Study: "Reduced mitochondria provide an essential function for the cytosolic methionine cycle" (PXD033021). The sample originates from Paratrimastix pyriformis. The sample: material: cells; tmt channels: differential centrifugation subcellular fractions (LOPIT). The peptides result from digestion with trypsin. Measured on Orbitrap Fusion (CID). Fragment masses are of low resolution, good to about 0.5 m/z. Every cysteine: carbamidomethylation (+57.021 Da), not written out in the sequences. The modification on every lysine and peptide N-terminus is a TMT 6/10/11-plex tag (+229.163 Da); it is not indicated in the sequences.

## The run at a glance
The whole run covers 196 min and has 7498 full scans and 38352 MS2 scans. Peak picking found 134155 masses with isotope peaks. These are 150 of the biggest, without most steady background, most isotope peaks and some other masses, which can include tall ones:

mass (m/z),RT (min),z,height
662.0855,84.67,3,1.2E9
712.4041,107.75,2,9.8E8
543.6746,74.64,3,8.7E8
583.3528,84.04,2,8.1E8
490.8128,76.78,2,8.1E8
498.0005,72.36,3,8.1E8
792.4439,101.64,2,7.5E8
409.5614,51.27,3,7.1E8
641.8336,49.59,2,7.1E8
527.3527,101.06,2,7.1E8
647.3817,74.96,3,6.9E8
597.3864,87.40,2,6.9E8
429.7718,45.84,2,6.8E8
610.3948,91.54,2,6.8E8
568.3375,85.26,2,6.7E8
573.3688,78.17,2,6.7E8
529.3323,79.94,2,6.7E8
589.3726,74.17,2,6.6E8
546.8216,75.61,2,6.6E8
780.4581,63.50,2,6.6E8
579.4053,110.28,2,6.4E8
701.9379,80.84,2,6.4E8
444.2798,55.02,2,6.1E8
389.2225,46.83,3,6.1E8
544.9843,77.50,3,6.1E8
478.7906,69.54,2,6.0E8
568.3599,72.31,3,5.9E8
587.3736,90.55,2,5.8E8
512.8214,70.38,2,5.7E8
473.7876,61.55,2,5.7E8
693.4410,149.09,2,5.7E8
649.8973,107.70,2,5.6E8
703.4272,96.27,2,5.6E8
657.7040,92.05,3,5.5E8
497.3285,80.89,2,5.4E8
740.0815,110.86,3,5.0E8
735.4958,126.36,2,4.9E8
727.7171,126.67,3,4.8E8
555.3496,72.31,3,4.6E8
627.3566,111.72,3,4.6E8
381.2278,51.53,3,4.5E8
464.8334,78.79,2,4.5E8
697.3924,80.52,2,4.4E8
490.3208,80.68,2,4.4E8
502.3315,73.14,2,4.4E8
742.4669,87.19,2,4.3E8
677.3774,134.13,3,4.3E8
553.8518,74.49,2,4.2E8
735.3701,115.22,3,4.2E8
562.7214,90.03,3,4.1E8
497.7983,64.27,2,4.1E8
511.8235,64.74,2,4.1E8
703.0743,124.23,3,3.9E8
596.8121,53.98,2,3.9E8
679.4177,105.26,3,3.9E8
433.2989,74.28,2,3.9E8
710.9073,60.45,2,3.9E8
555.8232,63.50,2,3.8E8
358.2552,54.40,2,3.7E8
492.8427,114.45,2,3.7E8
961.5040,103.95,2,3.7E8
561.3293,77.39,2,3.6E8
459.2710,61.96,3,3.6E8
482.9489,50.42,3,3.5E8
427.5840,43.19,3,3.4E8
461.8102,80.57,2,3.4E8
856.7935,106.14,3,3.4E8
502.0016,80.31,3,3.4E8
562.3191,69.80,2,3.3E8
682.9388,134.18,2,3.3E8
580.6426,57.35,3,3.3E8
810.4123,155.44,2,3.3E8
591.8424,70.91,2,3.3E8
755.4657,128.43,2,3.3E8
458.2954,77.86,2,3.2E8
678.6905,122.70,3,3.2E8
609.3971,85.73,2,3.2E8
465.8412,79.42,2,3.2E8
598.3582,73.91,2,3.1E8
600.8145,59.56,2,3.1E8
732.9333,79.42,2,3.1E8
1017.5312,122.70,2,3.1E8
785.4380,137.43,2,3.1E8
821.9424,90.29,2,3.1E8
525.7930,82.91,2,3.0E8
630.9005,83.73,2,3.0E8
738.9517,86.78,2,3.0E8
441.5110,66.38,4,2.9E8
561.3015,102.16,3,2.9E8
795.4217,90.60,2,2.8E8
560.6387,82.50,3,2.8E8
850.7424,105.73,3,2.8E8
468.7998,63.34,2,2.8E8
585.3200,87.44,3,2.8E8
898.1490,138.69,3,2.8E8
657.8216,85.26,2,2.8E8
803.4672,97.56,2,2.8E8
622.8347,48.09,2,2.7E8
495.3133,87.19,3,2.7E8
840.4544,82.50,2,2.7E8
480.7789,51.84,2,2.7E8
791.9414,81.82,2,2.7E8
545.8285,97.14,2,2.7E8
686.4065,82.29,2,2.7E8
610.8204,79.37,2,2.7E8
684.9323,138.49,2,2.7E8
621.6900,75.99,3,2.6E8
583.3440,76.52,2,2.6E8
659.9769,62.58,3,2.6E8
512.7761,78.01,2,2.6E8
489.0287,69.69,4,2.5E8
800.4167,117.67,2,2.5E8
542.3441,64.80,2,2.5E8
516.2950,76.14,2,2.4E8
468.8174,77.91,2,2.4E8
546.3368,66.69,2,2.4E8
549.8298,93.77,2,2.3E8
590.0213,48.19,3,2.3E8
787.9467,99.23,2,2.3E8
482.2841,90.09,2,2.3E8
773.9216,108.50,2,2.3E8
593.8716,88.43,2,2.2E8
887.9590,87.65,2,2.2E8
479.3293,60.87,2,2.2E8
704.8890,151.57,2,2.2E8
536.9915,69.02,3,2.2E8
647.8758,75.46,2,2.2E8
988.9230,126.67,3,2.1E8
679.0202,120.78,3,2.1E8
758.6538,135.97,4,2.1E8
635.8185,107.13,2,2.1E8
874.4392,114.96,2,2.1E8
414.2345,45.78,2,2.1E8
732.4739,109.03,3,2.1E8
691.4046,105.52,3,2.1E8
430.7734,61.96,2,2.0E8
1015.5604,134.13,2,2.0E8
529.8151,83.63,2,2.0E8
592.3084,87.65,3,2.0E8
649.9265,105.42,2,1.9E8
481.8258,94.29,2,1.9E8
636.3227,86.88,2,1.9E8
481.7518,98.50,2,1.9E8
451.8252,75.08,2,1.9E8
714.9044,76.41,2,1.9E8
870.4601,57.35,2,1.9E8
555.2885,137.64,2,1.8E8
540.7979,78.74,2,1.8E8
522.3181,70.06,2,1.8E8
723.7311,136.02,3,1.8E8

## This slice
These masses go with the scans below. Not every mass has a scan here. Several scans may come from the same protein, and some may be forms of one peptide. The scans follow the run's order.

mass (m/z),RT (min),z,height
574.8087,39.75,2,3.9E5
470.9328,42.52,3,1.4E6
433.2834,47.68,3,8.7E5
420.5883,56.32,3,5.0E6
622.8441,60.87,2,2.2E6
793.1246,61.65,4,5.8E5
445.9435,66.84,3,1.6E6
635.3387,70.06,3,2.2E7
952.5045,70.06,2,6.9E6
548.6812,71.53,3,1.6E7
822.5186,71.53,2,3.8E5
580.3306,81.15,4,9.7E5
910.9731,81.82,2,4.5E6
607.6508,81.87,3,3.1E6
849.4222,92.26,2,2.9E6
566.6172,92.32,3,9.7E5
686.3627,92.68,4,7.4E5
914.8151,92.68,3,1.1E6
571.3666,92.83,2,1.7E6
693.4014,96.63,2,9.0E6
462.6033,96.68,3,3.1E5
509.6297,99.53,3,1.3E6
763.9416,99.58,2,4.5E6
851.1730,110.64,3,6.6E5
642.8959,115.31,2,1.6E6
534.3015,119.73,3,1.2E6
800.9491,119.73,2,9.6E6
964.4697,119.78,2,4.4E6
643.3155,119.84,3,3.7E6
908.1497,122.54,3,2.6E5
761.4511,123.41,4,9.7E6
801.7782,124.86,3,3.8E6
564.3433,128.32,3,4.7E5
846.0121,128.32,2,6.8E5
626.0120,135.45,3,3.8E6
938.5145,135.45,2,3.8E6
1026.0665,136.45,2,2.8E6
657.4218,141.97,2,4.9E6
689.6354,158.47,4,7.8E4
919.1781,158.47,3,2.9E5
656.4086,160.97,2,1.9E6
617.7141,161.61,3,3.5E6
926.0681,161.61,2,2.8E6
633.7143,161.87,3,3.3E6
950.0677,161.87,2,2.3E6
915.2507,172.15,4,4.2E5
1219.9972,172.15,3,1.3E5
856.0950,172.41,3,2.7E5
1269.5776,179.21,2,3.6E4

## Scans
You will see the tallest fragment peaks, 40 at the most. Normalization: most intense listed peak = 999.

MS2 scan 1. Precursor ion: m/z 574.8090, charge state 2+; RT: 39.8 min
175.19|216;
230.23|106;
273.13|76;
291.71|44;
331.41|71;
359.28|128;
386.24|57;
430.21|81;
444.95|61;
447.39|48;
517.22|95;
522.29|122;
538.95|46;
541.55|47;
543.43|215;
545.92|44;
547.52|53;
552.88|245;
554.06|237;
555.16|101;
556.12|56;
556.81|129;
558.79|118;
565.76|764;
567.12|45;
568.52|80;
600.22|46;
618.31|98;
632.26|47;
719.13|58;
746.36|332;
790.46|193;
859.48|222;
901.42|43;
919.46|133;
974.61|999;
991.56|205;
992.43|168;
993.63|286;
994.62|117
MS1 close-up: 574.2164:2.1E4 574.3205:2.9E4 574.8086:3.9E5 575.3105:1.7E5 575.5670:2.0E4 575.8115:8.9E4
Fragment assignments:
  974.61 b7
  565.76 prec-H2O++
  746.36 b5
  859.48 b6
  175.19 y1
  790.46 y7
  359.28 b1
  618.31 b4
  517.22 b3
  430.21 b2
  273.13 y2-NH3
  331.41 a1
  386.24 y3-NH3
  632.26 y5
  600.22 b4-H2O
Best match: EASTQIDR
Confidence in the match: confident, 99%
Source protein: COMM domain-containing protein 3 (PAPYR_2186, A0ABQ8UVI6)

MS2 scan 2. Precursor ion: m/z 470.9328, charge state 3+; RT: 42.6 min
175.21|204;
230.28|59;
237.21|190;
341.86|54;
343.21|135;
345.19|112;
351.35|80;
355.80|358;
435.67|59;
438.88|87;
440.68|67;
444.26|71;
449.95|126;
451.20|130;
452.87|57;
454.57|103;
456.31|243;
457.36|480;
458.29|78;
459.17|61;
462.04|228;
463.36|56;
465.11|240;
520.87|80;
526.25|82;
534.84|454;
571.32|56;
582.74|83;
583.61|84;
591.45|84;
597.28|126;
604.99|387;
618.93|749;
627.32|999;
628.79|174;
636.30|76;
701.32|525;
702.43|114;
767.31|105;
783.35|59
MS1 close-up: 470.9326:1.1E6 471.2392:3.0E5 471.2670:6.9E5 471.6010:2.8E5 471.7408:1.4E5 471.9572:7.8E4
Fragment assignments:
  618.93 b9++
  701.32 y6
  457.36 b2
  534.84 y9++ or b7++
  355.80 b4++
  465.11 prec-H2O+++
  175.21 y1
  343.21 y3 or b1
  702.43 y6 isotope
  583.61 b8++
  351.35 y6++
  458.29 b2 isotope
Best match: INPRPTCPAR
Confidence in the match: fairly confident, 90%
Source protein: Uncharacterized protein (PAPYR_9225, A0ABQ8UDK3)

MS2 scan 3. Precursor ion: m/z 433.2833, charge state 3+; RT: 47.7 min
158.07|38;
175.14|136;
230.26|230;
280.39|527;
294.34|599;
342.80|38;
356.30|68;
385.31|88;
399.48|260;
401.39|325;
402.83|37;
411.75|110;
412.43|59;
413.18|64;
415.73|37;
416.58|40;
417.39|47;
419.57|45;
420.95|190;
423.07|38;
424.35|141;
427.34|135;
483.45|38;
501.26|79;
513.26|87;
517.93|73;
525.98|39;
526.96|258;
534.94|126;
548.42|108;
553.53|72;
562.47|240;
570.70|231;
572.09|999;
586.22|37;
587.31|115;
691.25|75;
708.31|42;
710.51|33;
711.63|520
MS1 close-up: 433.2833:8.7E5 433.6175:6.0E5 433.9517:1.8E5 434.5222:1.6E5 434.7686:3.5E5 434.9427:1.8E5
Fragment assignments:
  294.34 b1++
  711.63 y7
  399.48 b3++
  526.96 b6++
  562.47 b7++
  175.14 y1
  427.34 prec-H2O+++
  587.31 b1
  501.26 y5
  356.30 y7++
  342.80 b2++
Best match: KPLAPSAR
Confidence in the match: fairly confident, 85%
Source protein: Phosphate transport (Pho88) (PAPYR_6859, A0ABQ8UEA4)

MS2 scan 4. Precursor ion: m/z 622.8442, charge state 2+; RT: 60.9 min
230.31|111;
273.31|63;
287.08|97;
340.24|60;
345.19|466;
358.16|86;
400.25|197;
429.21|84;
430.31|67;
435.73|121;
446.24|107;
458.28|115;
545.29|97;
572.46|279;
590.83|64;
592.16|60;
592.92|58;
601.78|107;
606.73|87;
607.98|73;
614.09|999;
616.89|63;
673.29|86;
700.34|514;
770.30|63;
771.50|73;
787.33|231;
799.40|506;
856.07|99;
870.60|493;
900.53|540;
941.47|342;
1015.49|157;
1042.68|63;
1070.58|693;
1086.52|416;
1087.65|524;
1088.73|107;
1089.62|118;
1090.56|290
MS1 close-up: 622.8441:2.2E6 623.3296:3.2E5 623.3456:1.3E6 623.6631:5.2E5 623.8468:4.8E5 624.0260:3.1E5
Fragment assignments:
  614.09 prec-H2O++
  1070.58 b8
  900.53 y8
  700.34 b4
  799.40 b5
  870.60 b6
  345.19 b1
  941.47 b7
  572.46 b3
  787.33 y7
  458.28 b2
  446.24 y4
  287.08 y2-NH3
  545.29 y5
  673.29 y6
  358.16 y3-NH3
  429.21 y4-NH3
  771.50 a5
  770.30 y7-NH3
  273.31 y5++
  1042.68 a8
Best match: DLNQVAAER
Confidence in the match: confident, 99%
Source protein: Polycystin cation channel PKD1/PKD2 domain-containing protein (PAPYR_9766, A0ABQ8UA53)

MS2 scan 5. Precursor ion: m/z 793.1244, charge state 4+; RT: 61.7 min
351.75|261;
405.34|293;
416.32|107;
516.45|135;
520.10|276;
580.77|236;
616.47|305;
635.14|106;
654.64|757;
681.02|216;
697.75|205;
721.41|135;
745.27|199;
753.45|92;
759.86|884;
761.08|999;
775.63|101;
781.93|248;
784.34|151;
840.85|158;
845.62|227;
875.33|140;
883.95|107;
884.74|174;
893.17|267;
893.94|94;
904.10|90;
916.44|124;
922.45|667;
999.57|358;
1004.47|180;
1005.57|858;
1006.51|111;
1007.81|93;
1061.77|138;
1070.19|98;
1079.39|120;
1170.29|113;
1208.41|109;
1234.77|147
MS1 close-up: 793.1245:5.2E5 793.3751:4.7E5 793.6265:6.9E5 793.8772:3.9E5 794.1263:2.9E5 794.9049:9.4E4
Fragment assignments:
  759.86 b14+++
  1005.57 y15++
  654.64 b11+++
  922.45 b18+++
  999.57 b20+++
  616.47 b7++ or b10+++
  405.34 y3
  520.10 y4
  893.17 y7
  351.75 b2++
  580.77 b6++
  681.02 b8++
  697.75 b12+++
  745.27 b9++
  840.85 y12++
  1234.77 y19++
  875.33 y7-H2O
  721.41 b13+++
  516.45 b5++
  1079.39 y9
  1170.29 y18++
  1208.41 y10
  416.32 b3++
  635.14 y5
  1070.19 y16++
Best match: KDEAEEAEEKDEADEEDDTER
Confidence in the match: confident, 99%
Source protein: Nucleolar protein 1 (PAPYR_1303, A0ABQ8UXL4)

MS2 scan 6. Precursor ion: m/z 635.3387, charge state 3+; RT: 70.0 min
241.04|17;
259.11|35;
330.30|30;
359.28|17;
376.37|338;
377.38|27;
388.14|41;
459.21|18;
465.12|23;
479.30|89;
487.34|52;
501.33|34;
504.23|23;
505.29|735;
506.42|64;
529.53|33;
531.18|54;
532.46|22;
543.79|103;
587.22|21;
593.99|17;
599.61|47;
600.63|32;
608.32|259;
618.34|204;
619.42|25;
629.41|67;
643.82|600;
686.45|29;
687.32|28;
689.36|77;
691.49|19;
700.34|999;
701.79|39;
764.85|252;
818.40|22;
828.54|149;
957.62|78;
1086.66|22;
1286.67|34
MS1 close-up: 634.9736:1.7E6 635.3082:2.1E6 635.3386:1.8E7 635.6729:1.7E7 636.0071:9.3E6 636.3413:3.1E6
Fragment assignments:
  700.34 b5 or b11++
  505.29 y2
  643.82 b10++
  376.37 y1
  608.32 b9++
  618.34 y3
  828.54 b6
  543.79 b8++
  479.30 b7++
  957.62 b7
  689.36 y4
  506.42 y2 isotope
  487.34 y2-H2O
  501.33 b3
  1286.67 b10
  377.38 y1 isotope
  619.42 y3 isotope
  1086.66 b8
  818.40 y5
  359.28 b1
Best match: EAAQAQEEEAIEK
Confidence in the match: confident, 99%
Source protein: Nucleolar protein 1 (PAPYR_1303, A0ABQ8UXL4)

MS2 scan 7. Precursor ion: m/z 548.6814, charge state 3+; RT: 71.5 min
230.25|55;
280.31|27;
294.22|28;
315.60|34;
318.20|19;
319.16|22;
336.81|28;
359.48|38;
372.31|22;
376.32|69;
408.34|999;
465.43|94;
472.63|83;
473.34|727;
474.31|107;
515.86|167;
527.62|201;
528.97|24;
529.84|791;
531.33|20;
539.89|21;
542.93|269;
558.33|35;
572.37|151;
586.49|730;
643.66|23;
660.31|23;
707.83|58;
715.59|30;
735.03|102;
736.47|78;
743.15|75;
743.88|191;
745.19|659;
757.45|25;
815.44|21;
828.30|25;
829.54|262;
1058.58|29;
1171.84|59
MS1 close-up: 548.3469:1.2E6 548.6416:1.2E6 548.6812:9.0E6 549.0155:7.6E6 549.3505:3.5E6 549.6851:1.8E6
Fragment assignments:
  408.34 b3++
  586.49 y3
  473.34 y2
  542.93 prec-H2O+++
  829.54 y5
  474.31 y2 isotope
  465.43 b4++
  472.63 y6++
  376.32 y1
  1171.84 b6
  715.59 y4
  1058.58 b5
  815.44 b3
Best match: KLDNEIPK
Confidence in the match: confident, 99%
Source protein: Nucleolar protein 1 (PAPYR_1303, A0ABQ8UXL4)

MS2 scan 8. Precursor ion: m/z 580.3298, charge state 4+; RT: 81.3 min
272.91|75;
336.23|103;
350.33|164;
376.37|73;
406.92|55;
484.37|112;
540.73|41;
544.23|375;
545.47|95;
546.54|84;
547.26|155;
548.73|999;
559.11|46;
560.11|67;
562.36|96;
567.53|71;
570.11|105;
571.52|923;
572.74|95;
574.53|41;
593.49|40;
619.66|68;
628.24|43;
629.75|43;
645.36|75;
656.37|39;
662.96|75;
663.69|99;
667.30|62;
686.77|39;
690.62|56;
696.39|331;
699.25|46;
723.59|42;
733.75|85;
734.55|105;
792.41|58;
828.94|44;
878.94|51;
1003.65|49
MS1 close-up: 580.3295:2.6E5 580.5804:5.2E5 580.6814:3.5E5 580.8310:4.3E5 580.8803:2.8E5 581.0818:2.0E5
Fragment assignments:
  544.23 y3
  570.11 b4 or b11-H2O++
  645.36 y4
  376.37 y1
  667.30 y12++
  878.94 b18-H2O++
  699.25 y5-NH3
  628.24 y4-NH3
  629.75 b12++
  656.37 b13-H2O++
Best match: AAPTATATATATATATATPAK
Confidence in the match: fairly confident, 90%
Source protein: Nucleolar protein 1 (PAPYR_1303, A0ABQ8UXL4)

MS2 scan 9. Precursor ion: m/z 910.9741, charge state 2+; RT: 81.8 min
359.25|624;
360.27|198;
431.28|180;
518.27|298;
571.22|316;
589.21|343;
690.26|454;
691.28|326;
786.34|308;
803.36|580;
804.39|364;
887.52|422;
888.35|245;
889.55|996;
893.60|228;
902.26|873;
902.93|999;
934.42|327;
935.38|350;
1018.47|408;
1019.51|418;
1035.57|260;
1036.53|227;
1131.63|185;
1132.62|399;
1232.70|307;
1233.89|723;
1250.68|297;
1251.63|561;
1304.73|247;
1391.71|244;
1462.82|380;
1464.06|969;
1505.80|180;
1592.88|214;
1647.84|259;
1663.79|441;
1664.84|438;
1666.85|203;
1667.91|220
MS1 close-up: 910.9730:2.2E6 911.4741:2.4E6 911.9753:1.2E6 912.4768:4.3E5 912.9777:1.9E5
Fragment assignments:
  902.93 prec-NH3++
  902.26 prec-H2O++
  359.25 y3
  803.36 b6
  690.26 b5
  887.52 y8
  1018.47 y9
  1462.82 b12
  804.39 b6 isotope
  589.21 b4
  934.42 b7
  571.22 y5
  786.34 y7
  1232.70 y11
  518.27 b3
  1250.68 b10
  1035.57 b8
  888.35 y8 isotope
  360.27 y3 isotope
  1131.63 y10
  431.28 b2
Best match: SNSATLMTTNPDLAR
Confidence in the match: confident, 99%
Source protein: Uncharacterized protein (PAPYR_9225, A0ABQ8UDK3)

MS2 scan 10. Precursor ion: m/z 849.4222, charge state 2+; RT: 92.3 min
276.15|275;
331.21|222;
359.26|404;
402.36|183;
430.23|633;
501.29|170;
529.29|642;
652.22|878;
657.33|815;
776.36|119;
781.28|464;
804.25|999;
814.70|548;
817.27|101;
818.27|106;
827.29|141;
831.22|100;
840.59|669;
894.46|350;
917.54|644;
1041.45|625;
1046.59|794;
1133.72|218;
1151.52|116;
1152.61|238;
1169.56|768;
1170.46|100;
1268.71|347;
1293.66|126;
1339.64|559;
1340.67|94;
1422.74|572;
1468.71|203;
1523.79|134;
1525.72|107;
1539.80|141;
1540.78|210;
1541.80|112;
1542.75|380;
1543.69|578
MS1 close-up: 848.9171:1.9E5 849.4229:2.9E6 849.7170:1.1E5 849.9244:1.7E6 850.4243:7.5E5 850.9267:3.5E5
Fragment assignments:
  652.22 y5
  657.33 b4
  1046.59 b7
  1169.56 y9
  840.59 prec-H2O++
  917.54 b6
  529.29 b3
  430.23 b2
  1041.45 y8
  1422.74 b10
  1339.64 y11
  781.28 y6
  359.26 b1
  894.46 y7
  1268.71 y10
  276.15 y2
  331.21 a1
  1133.72 b8
  402.36 a2
  501.29 a3
  1523.79 b11
  1293.66 b9
  776.36 a5
  1151.52 y9-H2O
  1170.46 y9 isotope
  1340.67 y11 isotope
Best match: EAVQFIESCETR
Confidence in the match: confident, 99%
Source protein: Nucleolar protein 1 (PAPYR_1303, A0ABQ8UXL4)

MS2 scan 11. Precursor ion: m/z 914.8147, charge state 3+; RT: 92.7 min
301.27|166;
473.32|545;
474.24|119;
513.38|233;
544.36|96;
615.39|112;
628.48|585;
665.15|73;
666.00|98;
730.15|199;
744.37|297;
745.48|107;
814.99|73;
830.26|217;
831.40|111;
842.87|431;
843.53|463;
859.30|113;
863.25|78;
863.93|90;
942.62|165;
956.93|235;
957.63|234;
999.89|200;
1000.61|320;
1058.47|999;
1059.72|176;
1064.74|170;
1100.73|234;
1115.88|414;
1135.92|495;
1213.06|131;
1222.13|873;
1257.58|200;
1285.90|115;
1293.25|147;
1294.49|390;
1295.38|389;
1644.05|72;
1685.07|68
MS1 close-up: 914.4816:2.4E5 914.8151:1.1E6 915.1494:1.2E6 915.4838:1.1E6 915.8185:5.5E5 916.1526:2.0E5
Fragment assignments:
  1058.47 b8
  628.48 b4
  473.32 y2
  1135.92 b17++
  842.87 y11++
  1115.88 y16++
  744.37 y5
  956.93 y13++
  513.38 b3
  830.26 b6
  999.89 b14++
  730.15 y9++
  1064.74 b15++
  301.27 b1
  942.62 b13++
  1213.06 y18-NH3++ or y18-H2O++
  474.24 y2 isotope
  859.30 y6
  615.39 y4
  831.40 b6 isotope
  745.48 y5 isotope
  544.36 y3
  814.99 y18+++
  1685.07 y11
Best match: APDDSDVEPEELKDEAAPK
Confidence in the match: confident, 99%
Source protein: Nucleolar protein 1 (PAPYR_1303, A0ABQ8UXL4)

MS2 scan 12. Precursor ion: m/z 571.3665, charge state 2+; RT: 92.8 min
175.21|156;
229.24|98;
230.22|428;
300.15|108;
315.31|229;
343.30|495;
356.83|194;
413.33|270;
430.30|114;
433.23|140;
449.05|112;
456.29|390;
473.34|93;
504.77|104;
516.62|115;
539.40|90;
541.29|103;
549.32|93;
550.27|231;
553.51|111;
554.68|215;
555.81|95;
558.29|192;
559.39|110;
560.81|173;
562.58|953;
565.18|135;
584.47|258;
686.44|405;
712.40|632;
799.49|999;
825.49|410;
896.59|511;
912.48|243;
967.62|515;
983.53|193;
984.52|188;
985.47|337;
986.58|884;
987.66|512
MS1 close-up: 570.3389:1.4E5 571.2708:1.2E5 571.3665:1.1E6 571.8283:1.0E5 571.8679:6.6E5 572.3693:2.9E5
Fragment assignments:
  799.49 y7
  562.58 prec-H2O++
  712.40 b4
  967.62 b7
  896.59 b6
  343.30 b1
  825.49 b5
  686.44 y6
  456.29 b2
  413.33 y4-NH3
  584.47 b3
  315.31 a1
  558.29 y5
  175.21 y1
  430.30 y4
  300.15 y3-NH3
  541.29 y5-NH3
  229.24 y2-NH3
Best match: LLQQLAAR
Confidence in the match: confident, 99%
Source protein: Transcriptional repressor protein-related (PAPYR_7860, A0ABQ8UC19)

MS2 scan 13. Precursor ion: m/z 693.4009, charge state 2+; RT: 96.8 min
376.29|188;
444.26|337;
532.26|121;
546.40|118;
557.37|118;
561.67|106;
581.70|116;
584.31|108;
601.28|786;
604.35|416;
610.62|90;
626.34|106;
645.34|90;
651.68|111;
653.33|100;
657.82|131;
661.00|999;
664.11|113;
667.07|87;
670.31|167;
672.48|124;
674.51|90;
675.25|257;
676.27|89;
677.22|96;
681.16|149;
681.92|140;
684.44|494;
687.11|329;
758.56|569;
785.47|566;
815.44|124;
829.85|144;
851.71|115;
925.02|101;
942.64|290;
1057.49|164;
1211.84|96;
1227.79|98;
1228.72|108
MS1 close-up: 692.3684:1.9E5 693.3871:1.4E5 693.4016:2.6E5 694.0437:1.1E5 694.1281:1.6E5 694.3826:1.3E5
Fragment assignments:
  601.28 y5
  785.47 b5
  684.44 prec-H2O++
  444.26 b2
  942.64 y8
  670.31 b4
  1057.49 y9
  557.37 b3
  584.31 y5-NH3
  1211.84 b9
Best match: VDLIDQAQVR
Confidence in the match: confident, 99%
Source protein: Ras-related protein Rab-23 (PAPYR_172, A0ABQ8UZG0)

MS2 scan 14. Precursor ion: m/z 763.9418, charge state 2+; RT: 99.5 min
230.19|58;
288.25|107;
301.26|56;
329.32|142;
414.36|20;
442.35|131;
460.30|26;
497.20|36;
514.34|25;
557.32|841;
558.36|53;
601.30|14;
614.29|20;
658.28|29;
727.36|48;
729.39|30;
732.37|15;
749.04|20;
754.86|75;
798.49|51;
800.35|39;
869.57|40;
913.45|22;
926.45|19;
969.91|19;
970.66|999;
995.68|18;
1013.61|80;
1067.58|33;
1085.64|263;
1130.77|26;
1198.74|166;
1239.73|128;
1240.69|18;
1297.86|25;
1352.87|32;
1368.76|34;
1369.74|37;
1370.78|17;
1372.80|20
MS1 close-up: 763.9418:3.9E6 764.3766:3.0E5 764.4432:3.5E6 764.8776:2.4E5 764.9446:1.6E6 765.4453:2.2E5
Fragment assignments:
  970.66 y10
  557.32 b3
  1085.64 y11
  1198.74 y12
  329.32 b1
  442.35 b2
  1239.73 b11
  288.25 y2
  1013.61 b9
  301.26 a1
  558.36 b3 isotope
  798.49 b6
  727.36 b5
  869.57 b7
  800.35 y8
  497.20 y4-NH3
  1067.58 y11-H2O
  1352.87 b12
  729.39 y7
  658.28 y6
  514.34 y4
  913.45 y9
  414.36 a2
  614.29 b4
  926.45 b8
  1240.69 b11 isotope
  995.68 b9-H2O
  601.30 y5
Best match: VIN[Deamidated]GLAAGSPEIR
Confidence in the match: confident, 99%
Source protein: Uncharacterized protein (PAPYR_9225, A0ABQ8UDK3)

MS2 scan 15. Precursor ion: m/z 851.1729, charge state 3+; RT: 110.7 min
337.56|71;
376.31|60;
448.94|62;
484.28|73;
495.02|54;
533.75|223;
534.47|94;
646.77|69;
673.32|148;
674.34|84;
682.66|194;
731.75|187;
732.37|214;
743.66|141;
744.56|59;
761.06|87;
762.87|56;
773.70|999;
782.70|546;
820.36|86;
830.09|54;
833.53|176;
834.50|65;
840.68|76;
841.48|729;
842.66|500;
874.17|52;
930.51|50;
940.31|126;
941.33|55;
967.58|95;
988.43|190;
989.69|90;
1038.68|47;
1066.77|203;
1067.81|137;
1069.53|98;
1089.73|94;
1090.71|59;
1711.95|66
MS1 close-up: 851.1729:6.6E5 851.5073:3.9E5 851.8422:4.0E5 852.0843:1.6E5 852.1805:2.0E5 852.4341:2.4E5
Fragment assignments:
  773.70 b14-H2O++
  841.48 y6
  782.70 b14++
  842.66 y6 isotope
  533.75 b9++
  732.37 b13++
  1066.77 b9
  682.66 b12++
  988.43 y7 or b18++
  673.32 y4
  743.66 y12++
  1067.81 b9 isotope
  940.31 b17++ or y17-H2O++
  967.58 b8
  1089.73 y8
  674.34 y4 isotope
  484.28 b8++
  337.56 y4++
  646.77 b11++
  448.94 b7++
  376.31 y1
  1090.71 y8 isotope
  495.02 y7++
  1038.68 a9
Best match: RTPAAAVAVPEAVTFPAPTVK
Confidence in the match: confident, 99%
Source protein: Transcriptional repressor protein-related (PAPYR_7860, A0ABQ8UC19)

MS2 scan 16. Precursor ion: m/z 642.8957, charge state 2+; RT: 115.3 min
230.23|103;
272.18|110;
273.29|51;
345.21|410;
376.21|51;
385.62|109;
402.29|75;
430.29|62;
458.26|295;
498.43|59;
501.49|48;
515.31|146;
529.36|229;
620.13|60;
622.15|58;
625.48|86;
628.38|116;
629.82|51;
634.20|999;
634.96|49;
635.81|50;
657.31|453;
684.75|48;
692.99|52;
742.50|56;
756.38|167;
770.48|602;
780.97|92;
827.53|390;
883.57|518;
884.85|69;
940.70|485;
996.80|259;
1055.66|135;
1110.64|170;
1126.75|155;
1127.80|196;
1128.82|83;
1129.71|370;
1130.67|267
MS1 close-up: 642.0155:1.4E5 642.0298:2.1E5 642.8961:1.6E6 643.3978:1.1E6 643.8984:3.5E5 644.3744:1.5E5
Fragment assignments:
  634.20 prec-H2O++
  770.48 b5
  883.57 b6
  940.70 y8
  657.31 b4
  345.21 b1
  827.53 y7
  458.26 b2
  996.80 b7
  529.36 b3
  1110.64 b8
  756.38 y6
  515.31 y4
  628.38 y5
  272.18 y2-NH3
  402.29 y3
  430.29 a2
  498.43 y4-NH3
  742.50 a5
  501.49 a3
Best match: DLAQILINR
Confidence in the match: confident, 99%
Source protein: Nucleolar protein 1 (PAPYR_1303, A0ABQ8UXL4)

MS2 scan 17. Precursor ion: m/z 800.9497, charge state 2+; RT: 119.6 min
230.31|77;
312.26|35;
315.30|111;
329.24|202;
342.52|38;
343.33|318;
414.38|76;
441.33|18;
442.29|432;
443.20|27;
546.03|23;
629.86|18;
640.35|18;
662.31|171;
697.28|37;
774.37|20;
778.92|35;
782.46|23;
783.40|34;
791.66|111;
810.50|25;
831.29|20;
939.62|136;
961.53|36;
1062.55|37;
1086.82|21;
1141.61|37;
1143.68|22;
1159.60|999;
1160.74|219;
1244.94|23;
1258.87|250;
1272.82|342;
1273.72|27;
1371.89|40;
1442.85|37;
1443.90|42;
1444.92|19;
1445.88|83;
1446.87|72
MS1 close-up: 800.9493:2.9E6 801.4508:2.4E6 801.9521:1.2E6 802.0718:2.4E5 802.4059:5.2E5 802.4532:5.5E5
Fragment assignments:
  1159.60 y11
  442.29 b2
  1272.82 b10
  343.33 b1
  1258.87 y12
  1160.74 y11 isotope
  329.24 y3
  662.31 y6
  939.62 b7
  315.30 a1
  414.38 a2
  1141.61 y11-H2O
  1062.55 y10
  961.53 y9
  312.26 y3-NH3
  443.20 b2 isotope
  1273.72 b10 isotope
  810.50 b6
  1143.68 b9
  1086.82 b8
  774.37 y7-NH3
  441.33 y4-NH3
Best match: LVPTGLEFGEPGR
Confidence in the match: confident, 99%
Source protein: Nucleolar protein 1 (PAPYR_1303, A0ABQ8UXL4)

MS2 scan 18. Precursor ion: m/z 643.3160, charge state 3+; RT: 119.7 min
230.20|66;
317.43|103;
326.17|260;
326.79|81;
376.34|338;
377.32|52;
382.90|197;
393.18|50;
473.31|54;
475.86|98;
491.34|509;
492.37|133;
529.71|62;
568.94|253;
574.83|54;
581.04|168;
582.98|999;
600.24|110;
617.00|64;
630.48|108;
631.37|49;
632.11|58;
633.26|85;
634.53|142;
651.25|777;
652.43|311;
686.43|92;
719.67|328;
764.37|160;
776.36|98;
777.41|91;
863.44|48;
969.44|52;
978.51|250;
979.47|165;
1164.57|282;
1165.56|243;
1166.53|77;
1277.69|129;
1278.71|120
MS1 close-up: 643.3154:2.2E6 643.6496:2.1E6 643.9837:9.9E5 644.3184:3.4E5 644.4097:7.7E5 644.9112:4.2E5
Fragment assignments:
  582.98 b7++
  651.25 y3
  491.34 y2
  376.34 y1
  719.67 b9++
  652.43 y3 isotope
  1164.57 b7
  326.17 y3++
  978.51 b6
  1165.56 b7 isotope
  382.90 y4++
  979.47 b6 isotope
  764.37 y4
  492.37 y2 isotope
  1277.69 b8
  1278.71 b8 isotope
  630.48 b8-H2O++
  776.36 b4
  475.86 y5++
  473.31 y2-H2O
  377.32 y1 isotope
  393.18 b1
  863.44 b5
Best match: YYGYSDWLCDK
Confidence in the match: confident, 99%
Source protein: Nucleolar protein 1 (PAPYR_1303, A0ABQ8UXL4)

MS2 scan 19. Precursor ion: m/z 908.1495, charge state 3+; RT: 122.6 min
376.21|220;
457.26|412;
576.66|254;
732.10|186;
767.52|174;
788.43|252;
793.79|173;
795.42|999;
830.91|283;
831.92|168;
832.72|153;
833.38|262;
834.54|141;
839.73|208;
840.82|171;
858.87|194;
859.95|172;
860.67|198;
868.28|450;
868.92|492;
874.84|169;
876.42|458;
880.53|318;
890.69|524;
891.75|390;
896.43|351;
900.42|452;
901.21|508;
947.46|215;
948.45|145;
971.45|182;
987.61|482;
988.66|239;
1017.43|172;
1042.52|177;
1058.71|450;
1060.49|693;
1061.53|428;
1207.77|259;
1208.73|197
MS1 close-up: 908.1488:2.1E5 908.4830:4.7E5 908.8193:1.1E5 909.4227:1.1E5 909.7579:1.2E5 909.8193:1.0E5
Fragment assignments:
  1060.49 b8
  868.92 b15++
  987.61 y7
  900.42 y6
  1058.71 y8
  1061.53 b8 isotope
  833.38 b14++
  1207.77 b9
  988.66 y7 isotope
  376.21 y1
  947.46 b7
  1208.73 b9 isotope
  1042.52 b8-H2O
  1017.43 b18++
  948.45 b7 isotope
Best match: TSDSDVLIFGSGQQASPLNAEK
Confidence in the match: fairly confident, 90%
Source protein: Solute carrier family 35 member F6 (PAPYR_3375, A0ABQ8UMF6)

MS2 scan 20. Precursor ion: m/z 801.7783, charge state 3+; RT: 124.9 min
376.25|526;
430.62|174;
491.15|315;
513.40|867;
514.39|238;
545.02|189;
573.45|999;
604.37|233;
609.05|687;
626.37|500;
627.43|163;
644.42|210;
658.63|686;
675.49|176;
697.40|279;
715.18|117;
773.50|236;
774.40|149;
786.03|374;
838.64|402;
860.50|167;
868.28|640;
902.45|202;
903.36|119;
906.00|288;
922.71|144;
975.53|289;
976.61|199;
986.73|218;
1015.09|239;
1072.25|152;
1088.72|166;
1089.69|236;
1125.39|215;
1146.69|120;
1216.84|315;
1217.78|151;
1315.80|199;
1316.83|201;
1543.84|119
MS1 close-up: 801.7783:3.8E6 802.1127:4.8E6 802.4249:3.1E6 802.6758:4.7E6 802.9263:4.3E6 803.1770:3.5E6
Fragment assignments:
  573.45 b8++
  513.40 y2
  609.05 b9++
  658.63 b10++ or y15+++
  376.25 y1
  626.37 y3
  975.53 y6
  697.40 y4
  514.39 y2 isotope
  773.50 b5
  644.42 b4
  902.45 b6
  1316.83 b10 isotope
  1315.80 b10
  976.61 y6 isotope
  545.02 y7++
  860.50 y5
  1088.72 y7
  627.43 y3 isotope
  774.40 b5 isotope
  1543.84 b12
  903.36 b6 isotope
  715.18 b11++
Best match: SITIEENEAVIDYALHK
Confidence in the match: confident, 99%
Source protein: Nucleolar protein 1 (PAPYR_1303, A0ABQ8UXL4)

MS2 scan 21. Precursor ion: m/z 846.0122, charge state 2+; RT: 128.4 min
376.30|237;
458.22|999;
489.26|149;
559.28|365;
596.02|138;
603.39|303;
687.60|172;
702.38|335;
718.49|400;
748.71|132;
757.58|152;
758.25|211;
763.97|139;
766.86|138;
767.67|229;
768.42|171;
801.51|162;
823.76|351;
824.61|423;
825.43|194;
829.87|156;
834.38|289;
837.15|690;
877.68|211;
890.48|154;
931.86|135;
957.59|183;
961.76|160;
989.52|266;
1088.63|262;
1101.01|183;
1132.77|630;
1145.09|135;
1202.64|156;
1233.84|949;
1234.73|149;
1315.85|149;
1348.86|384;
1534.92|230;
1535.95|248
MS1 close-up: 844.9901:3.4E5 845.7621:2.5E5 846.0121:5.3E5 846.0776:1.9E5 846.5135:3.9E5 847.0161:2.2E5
Fragment assignments:
  458.22 b2
  1233.84 y9
  837.15 prec-H2O++
  1132.77 y8
  1348.86 y10
  559.28 b3
  702.38 y4
  603.39 y3
  989.52 b7
  1088.63 b8
  376.30 y1
  801.51 y5
  1202.64 b9
  890.48 b6
  489.26 y2
  1234.73 y9 isotope
  1315.85 b10
Best match: IDTPSFVVNLK
Confidence in the match: confident, 99%
Source protein: COMM domain-containing protein 3 (PAPYR_2186, A0ABQ8UVI6)

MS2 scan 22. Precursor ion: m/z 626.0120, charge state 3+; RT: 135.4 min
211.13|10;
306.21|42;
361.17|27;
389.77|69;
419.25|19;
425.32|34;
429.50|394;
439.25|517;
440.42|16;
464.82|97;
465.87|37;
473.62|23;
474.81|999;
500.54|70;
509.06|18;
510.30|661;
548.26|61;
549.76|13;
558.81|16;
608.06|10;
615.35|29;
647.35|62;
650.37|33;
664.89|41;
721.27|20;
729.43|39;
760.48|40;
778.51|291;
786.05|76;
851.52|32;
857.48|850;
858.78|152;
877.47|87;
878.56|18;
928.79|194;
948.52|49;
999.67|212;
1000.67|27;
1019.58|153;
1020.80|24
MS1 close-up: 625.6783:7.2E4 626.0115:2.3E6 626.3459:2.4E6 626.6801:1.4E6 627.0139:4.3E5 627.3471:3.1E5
Fragment assignments:
  474.81 b8++
  857.48 y7
  510.30 b9++
  439.25 b7++
  429.50 y7++
  778.51 b6
  999.67 y9
  1019.58 b9
  464.82 y8++
  877.47 b7
  786.05 b14++
  500.54 y9++
  389.77 b6++
  647.35 y5
  548.26 y4
  948.52 b8
  306.21 y2
  664.89 b12++
  760.48 y6
  729.43 b13++
  650.37 b4
  851.52 b15++
  615.35 b11++
  1000.67 y9 isotope
  419.25 y3
  878.56 b7 isotope
Best match: AYGEAGVAAPLVELMR
Confidence in the match: confident, 99%
Source protein: Uncharacterized protein (PAPYR_9225, A0ABQ8UDK3)

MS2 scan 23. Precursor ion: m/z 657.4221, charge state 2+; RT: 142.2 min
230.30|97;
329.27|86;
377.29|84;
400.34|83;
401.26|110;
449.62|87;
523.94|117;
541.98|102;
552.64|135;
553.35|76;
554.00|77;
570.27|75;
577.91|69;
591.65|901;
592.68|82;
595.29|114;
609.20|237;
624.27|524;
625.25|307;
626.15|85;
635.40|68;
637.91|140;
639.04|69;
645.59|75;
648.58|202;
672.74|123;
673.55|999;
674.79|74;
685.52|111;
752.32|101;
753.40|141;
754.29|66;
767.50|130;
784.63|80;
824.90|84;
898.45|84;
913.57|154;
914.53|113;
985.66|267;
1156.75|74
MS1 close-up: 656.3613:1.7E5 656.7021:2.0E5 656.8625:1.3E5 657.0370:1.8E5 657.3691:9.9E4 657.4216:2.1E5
Fragment assignments:
  985.66 y9
  648.58 prec-H2O++
  913.57 b7
  685.52 b5
  401.26 y3
  329.27 b1
  400.34 b2
  784.63 b6
Best match: VAATLVELLR
Confidence in the match: confident, 98%
Source protein: Uncharacterized protein (PAPYR_9225, A0ABQ8UDK3)

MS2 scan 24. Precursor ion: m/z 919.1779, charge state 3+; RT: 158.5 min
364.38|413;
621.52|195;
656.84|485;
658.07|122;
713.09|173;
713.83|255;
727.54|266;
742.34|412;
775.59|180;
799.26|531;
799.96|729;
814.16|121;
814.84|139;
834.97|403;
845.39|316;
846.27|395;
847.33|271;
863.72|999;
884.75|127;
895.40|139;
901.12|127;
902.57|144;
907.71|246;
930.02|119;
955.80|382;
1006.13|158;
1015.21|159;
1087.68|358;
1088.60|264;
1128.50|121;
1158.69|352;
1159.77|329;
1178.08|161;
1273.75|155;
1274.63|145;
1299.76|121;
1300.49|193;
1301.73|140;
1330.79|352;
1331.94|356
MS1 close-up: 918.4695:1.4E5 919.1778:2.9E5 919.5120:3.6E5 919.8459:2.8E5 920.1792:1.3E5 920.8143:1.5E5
Fragment assignments:
  863.72 b15++
  799.26 b13++ or y24-H2O+++
  364.38 b4++
  742.34 b12++
  834.97 b14++
  955.80 b17++
  1087.68 y11
  1331.94 y14 isotope
  1158.69 y12
  1330.79 y14
  727.54 b4
  1088.60 y11 isotope
  621.52 b9++
  775.59 y7
  1178.08 b22++
  1015.21 y21++
  1006.13 y21-H2O++
  1273.75 y13
  1274.63 y13 isotope
Best match: LIRDPGCLSALGDAGLAASMVGLLR
Confidence in the match: fairly confident, 90%
Source protein: Uncharacterized protein (PAPYR_9225, A0ABQ8UDK3)

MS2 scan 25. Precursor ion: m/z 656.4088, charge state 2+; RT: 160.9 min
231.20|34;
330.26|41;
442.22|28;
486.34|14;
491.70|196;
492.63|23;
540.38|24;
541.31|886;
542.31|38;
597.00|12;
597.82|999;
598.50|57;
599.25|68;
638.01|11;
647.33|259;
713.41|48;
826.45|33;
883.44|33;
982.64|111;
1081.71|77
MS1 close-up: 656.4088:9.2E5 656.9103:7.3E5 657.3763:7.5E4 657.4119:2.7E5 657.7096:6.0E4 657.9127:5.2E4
Fragment assignments:
  647.33 prec-H2O++
  982.64 b8
  1081.71 b9
  713.41 b5
  330.26 y3
  231.20 y2
  883.44 b7
  826.45 b6
  486.34 y5
Best match: IDSPALGVVLV
Confidence in the match: confident, 98%
Source protein: Glycylpeptide N-tetradecanoyltransferase (PAPYR_1503, A0ABQ8URS0)

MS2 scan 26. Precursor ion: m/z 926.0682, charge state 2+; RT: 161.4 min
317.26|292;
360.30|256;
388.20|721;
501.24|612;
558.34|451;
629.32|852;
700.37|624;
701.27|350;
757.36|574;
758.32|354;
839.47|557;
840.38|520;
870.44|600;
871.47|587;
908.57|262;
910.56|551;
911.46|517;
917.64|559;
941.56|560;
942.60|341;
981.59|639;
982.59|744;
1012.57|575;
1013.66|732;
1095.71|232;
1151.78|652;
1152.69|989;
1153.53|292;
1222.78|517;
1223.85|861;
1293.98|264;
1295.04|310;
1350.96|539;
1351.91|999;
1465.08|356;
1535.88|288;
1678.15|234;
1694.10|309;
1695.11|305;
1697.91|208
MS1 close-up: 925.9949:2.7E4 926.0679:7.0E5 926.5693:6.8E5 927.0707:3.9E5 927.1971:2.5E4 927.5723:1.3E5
Fragment assignments:
  629.32 b5 or y5
  388.20 b2
  1151.78 y11
  981.59 y9
  700.37 b6
  501.24 b3
  870.44 b8
  1012.57 b10
  757.36 b7
  941.56 b9
  839.47 y7
  910.56 y8
  1350.96 y14
  1222.78 y12
  558.34 b4
  758.32 b7 isotope
  701.27 b6 isotope
  942.60 b9 isotope
  317.26 b1
  1535.88 a15
  360.30 a2
Best match: SALGAAGLAAPLVELLR
Confidence in the match: confident, 99%
Source protein: Uncharacterized protein (PAPYR_9225, A0ABQ8UDK3)

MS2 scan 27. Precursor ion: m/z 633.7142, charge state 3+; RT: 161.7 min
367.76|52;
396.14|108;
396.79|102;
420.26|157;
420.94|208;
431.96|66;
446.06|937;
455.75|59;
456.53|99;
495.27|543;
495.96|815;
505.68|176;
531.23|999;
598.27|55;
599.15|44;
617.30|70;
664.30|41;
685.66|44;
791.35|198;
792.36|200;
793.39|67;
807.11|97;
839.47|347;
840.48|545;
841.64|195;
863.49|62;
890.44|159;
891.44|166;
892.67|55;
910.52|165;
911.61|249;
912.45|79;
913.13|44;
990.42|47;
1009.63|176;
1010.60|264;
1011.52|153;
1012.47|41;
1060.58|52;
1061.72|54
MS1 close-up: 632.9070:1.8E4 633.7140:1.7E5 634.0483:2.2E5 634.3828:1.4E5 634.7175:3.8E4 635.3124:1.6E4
Fragment assignments:
  531.23 b10++ or b3-H2O
  446.06 b8++
  495.27 b9++
  839.47 y7
  791.35 b7
  505.68 y9++
  1009.63 y9
  910.52 y8
  890.44 b8
  420.26 y7++
  396.14 b7++
  863.49 b16++
  455.75 y8++
  1060.58 b10
Best match: TAFGGAGVVAPLVELLR
Confidence in the match: fairly confident, 90%
Source protein: Uncharacterized protein (PAPYR_9225, A0ABQ8UDK3)

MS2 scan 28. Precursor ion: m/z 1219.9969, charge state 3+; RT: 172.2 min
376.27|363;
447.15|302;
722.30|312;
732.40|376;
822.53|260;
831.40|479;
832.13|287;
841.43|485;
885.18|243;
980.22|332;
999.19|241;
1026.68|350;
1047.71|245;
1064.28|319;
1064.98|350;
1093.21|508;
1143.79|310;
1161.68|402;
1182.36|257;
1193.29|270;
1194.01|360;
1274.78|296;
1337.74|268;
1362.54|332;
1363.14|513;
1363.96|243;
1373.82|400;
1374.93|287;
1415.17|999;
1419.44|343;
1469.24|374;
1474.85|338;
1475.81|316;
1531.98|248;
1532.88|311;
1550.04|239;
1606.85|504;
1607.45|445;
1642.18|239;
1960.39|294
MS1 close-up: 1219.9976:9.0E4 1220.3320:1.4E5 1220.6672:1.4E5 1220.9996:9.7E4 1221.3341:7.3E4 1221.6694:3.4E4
Fragment assignments:
  1363.14 b27++
  841.43 b17-H2O++
  831.40 b7
  1161.68 y8
  1373.82 b13
  732.40 b6
  1469.24 b29++
  376.27 y1
  1419.44 b28++
  1474.85 b14
  980.22 y16++
  1064.28 y18++
  1475.81 b14 isotope
  722.30 y4
  1532.88 b30++
  447.15 y2
  1274.78 y9
  1374.93 b13 isotope
  1531.98 b15
  1047.71 y7
  1642.18 b32++
Best match: ATSGADVPASTSVTGPAPQDATTALNLLVQFAK
Confidence in the match: fairly confident, 90%
Source protein: Uncharacterized protein (PAPYR_7754, A0ABQ8UJF6)

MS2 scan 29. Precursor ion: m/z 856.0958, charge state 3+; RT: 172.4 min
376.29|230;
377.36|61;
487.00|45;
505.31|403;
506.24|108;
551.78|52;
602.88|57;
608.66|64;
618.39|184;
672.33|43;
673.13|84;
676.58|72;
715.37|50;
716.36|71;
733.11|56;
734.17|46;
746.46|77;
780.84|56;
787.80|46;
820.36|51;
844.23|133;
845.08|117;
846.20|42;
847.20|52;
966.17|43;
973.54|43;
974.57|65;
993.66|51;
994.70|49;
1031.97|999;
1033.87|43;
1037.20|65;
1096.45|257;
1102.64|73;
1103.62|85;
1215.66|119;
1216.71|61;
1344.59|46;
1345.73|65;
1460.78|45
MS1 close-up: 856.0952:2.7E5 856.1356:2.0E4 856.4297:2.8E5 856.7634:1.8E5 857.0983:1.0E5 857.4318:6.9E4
Fragment assignments:
  1031.97 b15++
  505.31 y2
  1096.45 b16++
  376.29 y1
  618.39 y3
  1215.66 b8
  506.24 y2 isotope
  1103.62 y16-H2O++
  673.13 b9++
  746.46 y4
  1102.64 b7
  676.58 y9++
  1216.71 b8 isotope
  377.36 y1 isotope
  602.88 y8-H2O++
  733.11 y10++
  715.37 b4
  1344.59 b9
  787.80 b11++
  973.54 b6
Best match: LQMLEEELEDDMDQLEK
Confidence in the match: confident, 99%
Source protein: Dynein regulatory complex subunit 2 (PAPYR_6326, A0ABQ8UK17)

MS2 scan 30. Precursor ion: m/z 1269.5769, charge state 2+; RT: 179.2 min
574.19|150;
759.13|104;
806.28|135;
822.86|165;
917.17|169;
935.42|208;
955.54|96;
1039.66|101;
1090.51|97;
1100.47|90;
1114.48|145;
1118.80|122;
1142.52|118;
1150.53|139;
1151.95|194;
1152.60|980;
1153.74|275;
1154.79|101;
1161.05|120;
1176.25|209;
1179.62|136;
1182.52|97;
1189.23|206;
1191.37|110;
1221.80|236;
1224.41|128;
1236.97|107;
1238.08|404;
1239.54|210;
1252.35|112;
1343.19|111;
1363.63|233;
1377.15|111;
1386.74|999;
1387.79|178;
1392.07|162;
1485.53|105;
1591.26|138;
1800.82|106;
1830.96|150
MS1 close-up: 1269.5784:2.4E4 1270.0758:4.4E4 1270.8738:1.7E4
Fragment assignments:
  1386.74 y12
  1152.60 b8
  1153.74 b8 isotope
  935.42 y8
  1387.79 y12 isotope
  1830.96 y16
  574.19 y5-H2O
  1039.66 b7
Best match: TDFDSDEIPLQILDDDVDDE
Confidence in the match: fairly confident, 90%
Source protein: Uncharacterized protein (PAPYR_7754, A0ABQ8UJF6)

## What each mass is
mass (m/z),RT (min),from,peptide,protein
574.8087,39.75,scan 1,EASTQIDR,COMM domain-containing protein 3 (A0ABQ8UVI6)
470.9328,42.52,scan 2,INPRPTCPAR,Uncharacterized protein (A0ABQ8UDK3)
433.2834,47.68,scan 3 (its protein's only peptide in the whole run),KPLAPSAR,Phosphate transport (Pho88) (A0ABQ8UEA4) (rests on one peptide)
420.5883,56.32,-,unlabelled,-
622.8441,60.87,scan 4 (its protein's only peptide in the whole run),DLNQVAAER,Polycystin cation channel PKD1/PKD2 domain-containing protein (A0ABQ8UA53) (rests on one peptide)
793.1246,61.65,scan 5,KDEAEEAEEKDEADEEDDTER,Nucleolar protein 1 (A0ABQ8UXL4)
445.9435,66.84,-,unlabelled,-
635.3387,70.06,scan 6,EAAQAQEEEAIEK,Nucleolar protein 1 (A0ABQ8UXL4)
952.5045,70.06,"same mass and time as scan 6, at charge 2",EAAQAQEEEAIEK,Nucleolar protein 1 (A0ABQ8UXL4)
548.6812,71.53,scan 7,KLDNEIPK,Nucleolar protein 1 (A0ABQ8UXL4)
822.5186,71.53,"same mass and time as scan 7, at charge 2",KLDNEIPK,Nucleolar protein 1 (A0ABQ8UXL4)
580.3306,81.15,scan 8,AAPTATATATATATATATPAK,Nucleolar protein 1 (A0ABQ8UXL4)
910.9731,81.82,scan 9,SNSATLMTTNPDLAR,Uncharacterized protein (A0ABQ8UDK3)
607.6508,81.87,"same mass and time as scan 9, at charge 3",SNSATLMTTNPDLAR,Uncharacterized protein (A0ABQ8UDK3)
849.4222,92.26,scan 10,EAVQFIESCETR,Nucleolar protein 1 (A0ABQ8UXL4)
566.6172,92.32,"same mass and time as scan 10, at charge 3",EAVQFIESCETR,Nucleolar protein 1 (A0ABQ8UXL4)
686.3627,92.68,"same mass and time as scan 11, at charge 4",APDDSDVEPEELKDEAAPK,Nucleolar protein 1 (A0ABQ8UXL4)
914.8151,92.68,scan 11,APDDSDVEPEELKDEAAPK,Nucleolar protein 1 (A0ABQ8UXL4)
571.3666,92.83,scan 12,LLQQLAAR,Transcriptional repressor protein-related (A0ABQ8UC19)
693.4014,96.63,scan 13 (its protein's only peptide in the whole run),VDLIDQAQVR,Ras-related protein Rab-23 (A0ABQ8UZG0) (rests on one peptide)
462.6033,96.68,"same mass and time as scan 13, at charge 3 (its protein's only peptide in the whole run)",VDLIDQAQVR,Ras-related protein Rab-23 (A0ABQ8UZG0) (rests on one peptide)
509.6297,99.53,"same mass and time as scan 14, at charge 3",VIN[Deamidated]GLAAGSPEIR,Uncharacterized protein (A0ABQ8UDK3)
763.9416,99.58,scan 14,VIN[Deamidated]GLAAGSPEIR,Uncharacterized protein (A0ABQ8UDK3)
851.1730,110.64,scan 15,RTPAAAVAVPEAVTFPAPTVK,Transcriptional repressor protein-related (A0ABQ8UC19)
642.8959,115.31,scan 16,DLAQILINR,Nucleolar protein 1 (A0ABQ8UXL4)
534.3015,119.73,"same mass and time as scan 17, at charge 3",LVPTGLEFGEPGR,Nucleolar protein 1 (A0ABQ8UXL4)
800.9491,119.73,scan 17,LVPTGLEFGEPGR,Nucleolar protein 1 (A0ABQ8UXL4)
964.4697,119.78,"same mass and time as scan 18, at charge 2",YYGYSDWLCDK,Nucleolar protein 1 (A0ABQ8UXL4)
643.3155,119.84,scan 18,YYGYSDWLCDK,Nucleolar protein 1 (A0ABQ8UXL4)
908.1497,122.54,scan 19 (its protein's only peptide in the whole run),TSDSDVLIFGSGQQASPLNAEK,Solute carrier family 35 member F6 (A0ABQ8UMF6) (rests on one peptide)
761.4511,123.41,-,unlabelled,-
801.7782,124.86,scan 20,SITIEENEAVIDYALHK,Nucleolar protein 1 (A0ABQ8UXL4)
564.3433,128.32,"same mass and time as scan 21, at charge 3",IDTPSFVVNLK,COMM domain-containing protein 3 (A0ABQ8UVI6)
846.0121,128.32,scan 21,IDTPSFVVNLK,COMM domain-containing protein 3 (A0ABQ8UVI6)
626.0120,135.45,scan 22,AYGEAGVAAPLVELMR,Uncharacterized protein (A0ABQ8UDK3)
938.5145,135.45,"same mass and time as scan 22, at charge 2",AYGEAGVAAPLVELMR,Uncharacterized protein (A0ABQ8UDK3)
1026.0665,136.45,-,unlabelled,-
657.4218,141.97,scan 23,VAATLVELLR,Uncharacterized protein (A0ABQ8UDK3)
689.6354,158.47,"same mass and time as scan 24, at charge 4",LIRDPGCLSALGDAGLAASMVGLLR,Uncharacterized protein (A0ABQ8UDK3)
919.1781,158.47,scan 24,LIRDPGCLSALGDAGLAASMVGLLR,Uncharacterized protein (A0ABQ8UDK3)
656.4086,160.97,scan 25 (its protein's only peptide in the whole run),IDSPALGVVLV,Glycylpeptide N-tetradecanoyltransferase (A0ABQ8URS0) (rests on one peptide)
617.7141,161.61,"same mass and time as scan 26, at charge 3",SALGAAGLAAPLVELLR,Uncharacterized protein (A0ABQ8UDK3)
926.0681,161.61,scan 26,SALGAAGLAAPLVELLR,Uncharacterized protein (A0ABQ8UDK3)
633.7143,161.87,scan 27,TAFGGAGVVAPLVELLR,Uncharacterized protein (A0ABQ8UDK3)
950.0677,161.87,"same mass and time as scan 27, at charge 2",TAFGGAGVVAPLVELLR,Uncharacterized protein (A0ABQ8UDK3)
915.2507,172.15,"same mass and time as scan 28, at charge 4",ATSGADVPASTSVTGPAPQDATTALNLLVQFAK,Uncharacterized protein (A0ABQ8UJF6)
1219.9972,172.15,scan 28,ATSGADVPASTSVTGPAPQDATTALNLLVQFAK,Uncharacterized protein (A0ABQ8UJF6)
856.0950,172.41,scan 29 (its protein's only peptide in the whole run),LQMLEEELEDDMDQLEK,Dynein regulatory complex subunit 2 (A0ABQ8UK17) (rests on one peptide)
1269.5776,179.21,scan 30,TDFDSDEIPLQILDDDVDDE,Uncharacterized protein (A0ABQ8UJF6)

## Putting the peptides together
- Scans 1 and 21: 2 peptides of COMM domain-containing protein 3 (PAPYR_2186, A0ABQ8UVI6). These scans cover residues 42-52 and 80-87 of its 97 residues.
- Scans 2, 9, 14, 22, 23, 24, 26 and 27: 8 peptides of Uncharacterized protein (PAPYR_9225, A0ABQ8UDK3). These scans cover residues 74-83, 180-189, 414-430, 511-526, 549-573, 605-621, 623-637 and 690-702 of its 747 residues.
- Scans 5, 6, 7, 8, 10, 11, 16, 17, 18 and 20: 10 peptides of Nucleolar protein 1 (PAPYR_1303, A0ABQ8UXL4). These scans cover residues 67-79, 154-164, 173-184, 200-208, 443-459, 464-476, 511-518, 604-622, 628-648 and 669-689 of its 895 residues.
- Scans 12 and 15: 2 peptides of Transcriptional repressor protein-related (PAPYR_7860, A0ABQ8UC19). These scans cover residues 430-450 and 983-990 of its 1757 residues.
- Scans 28 and 30: 2 peptides of Uncharacterized protein (PAPYR_7754, A0ABQ8UJF6). These scans cover residues 81-113 and 628-647 of its 647 residues.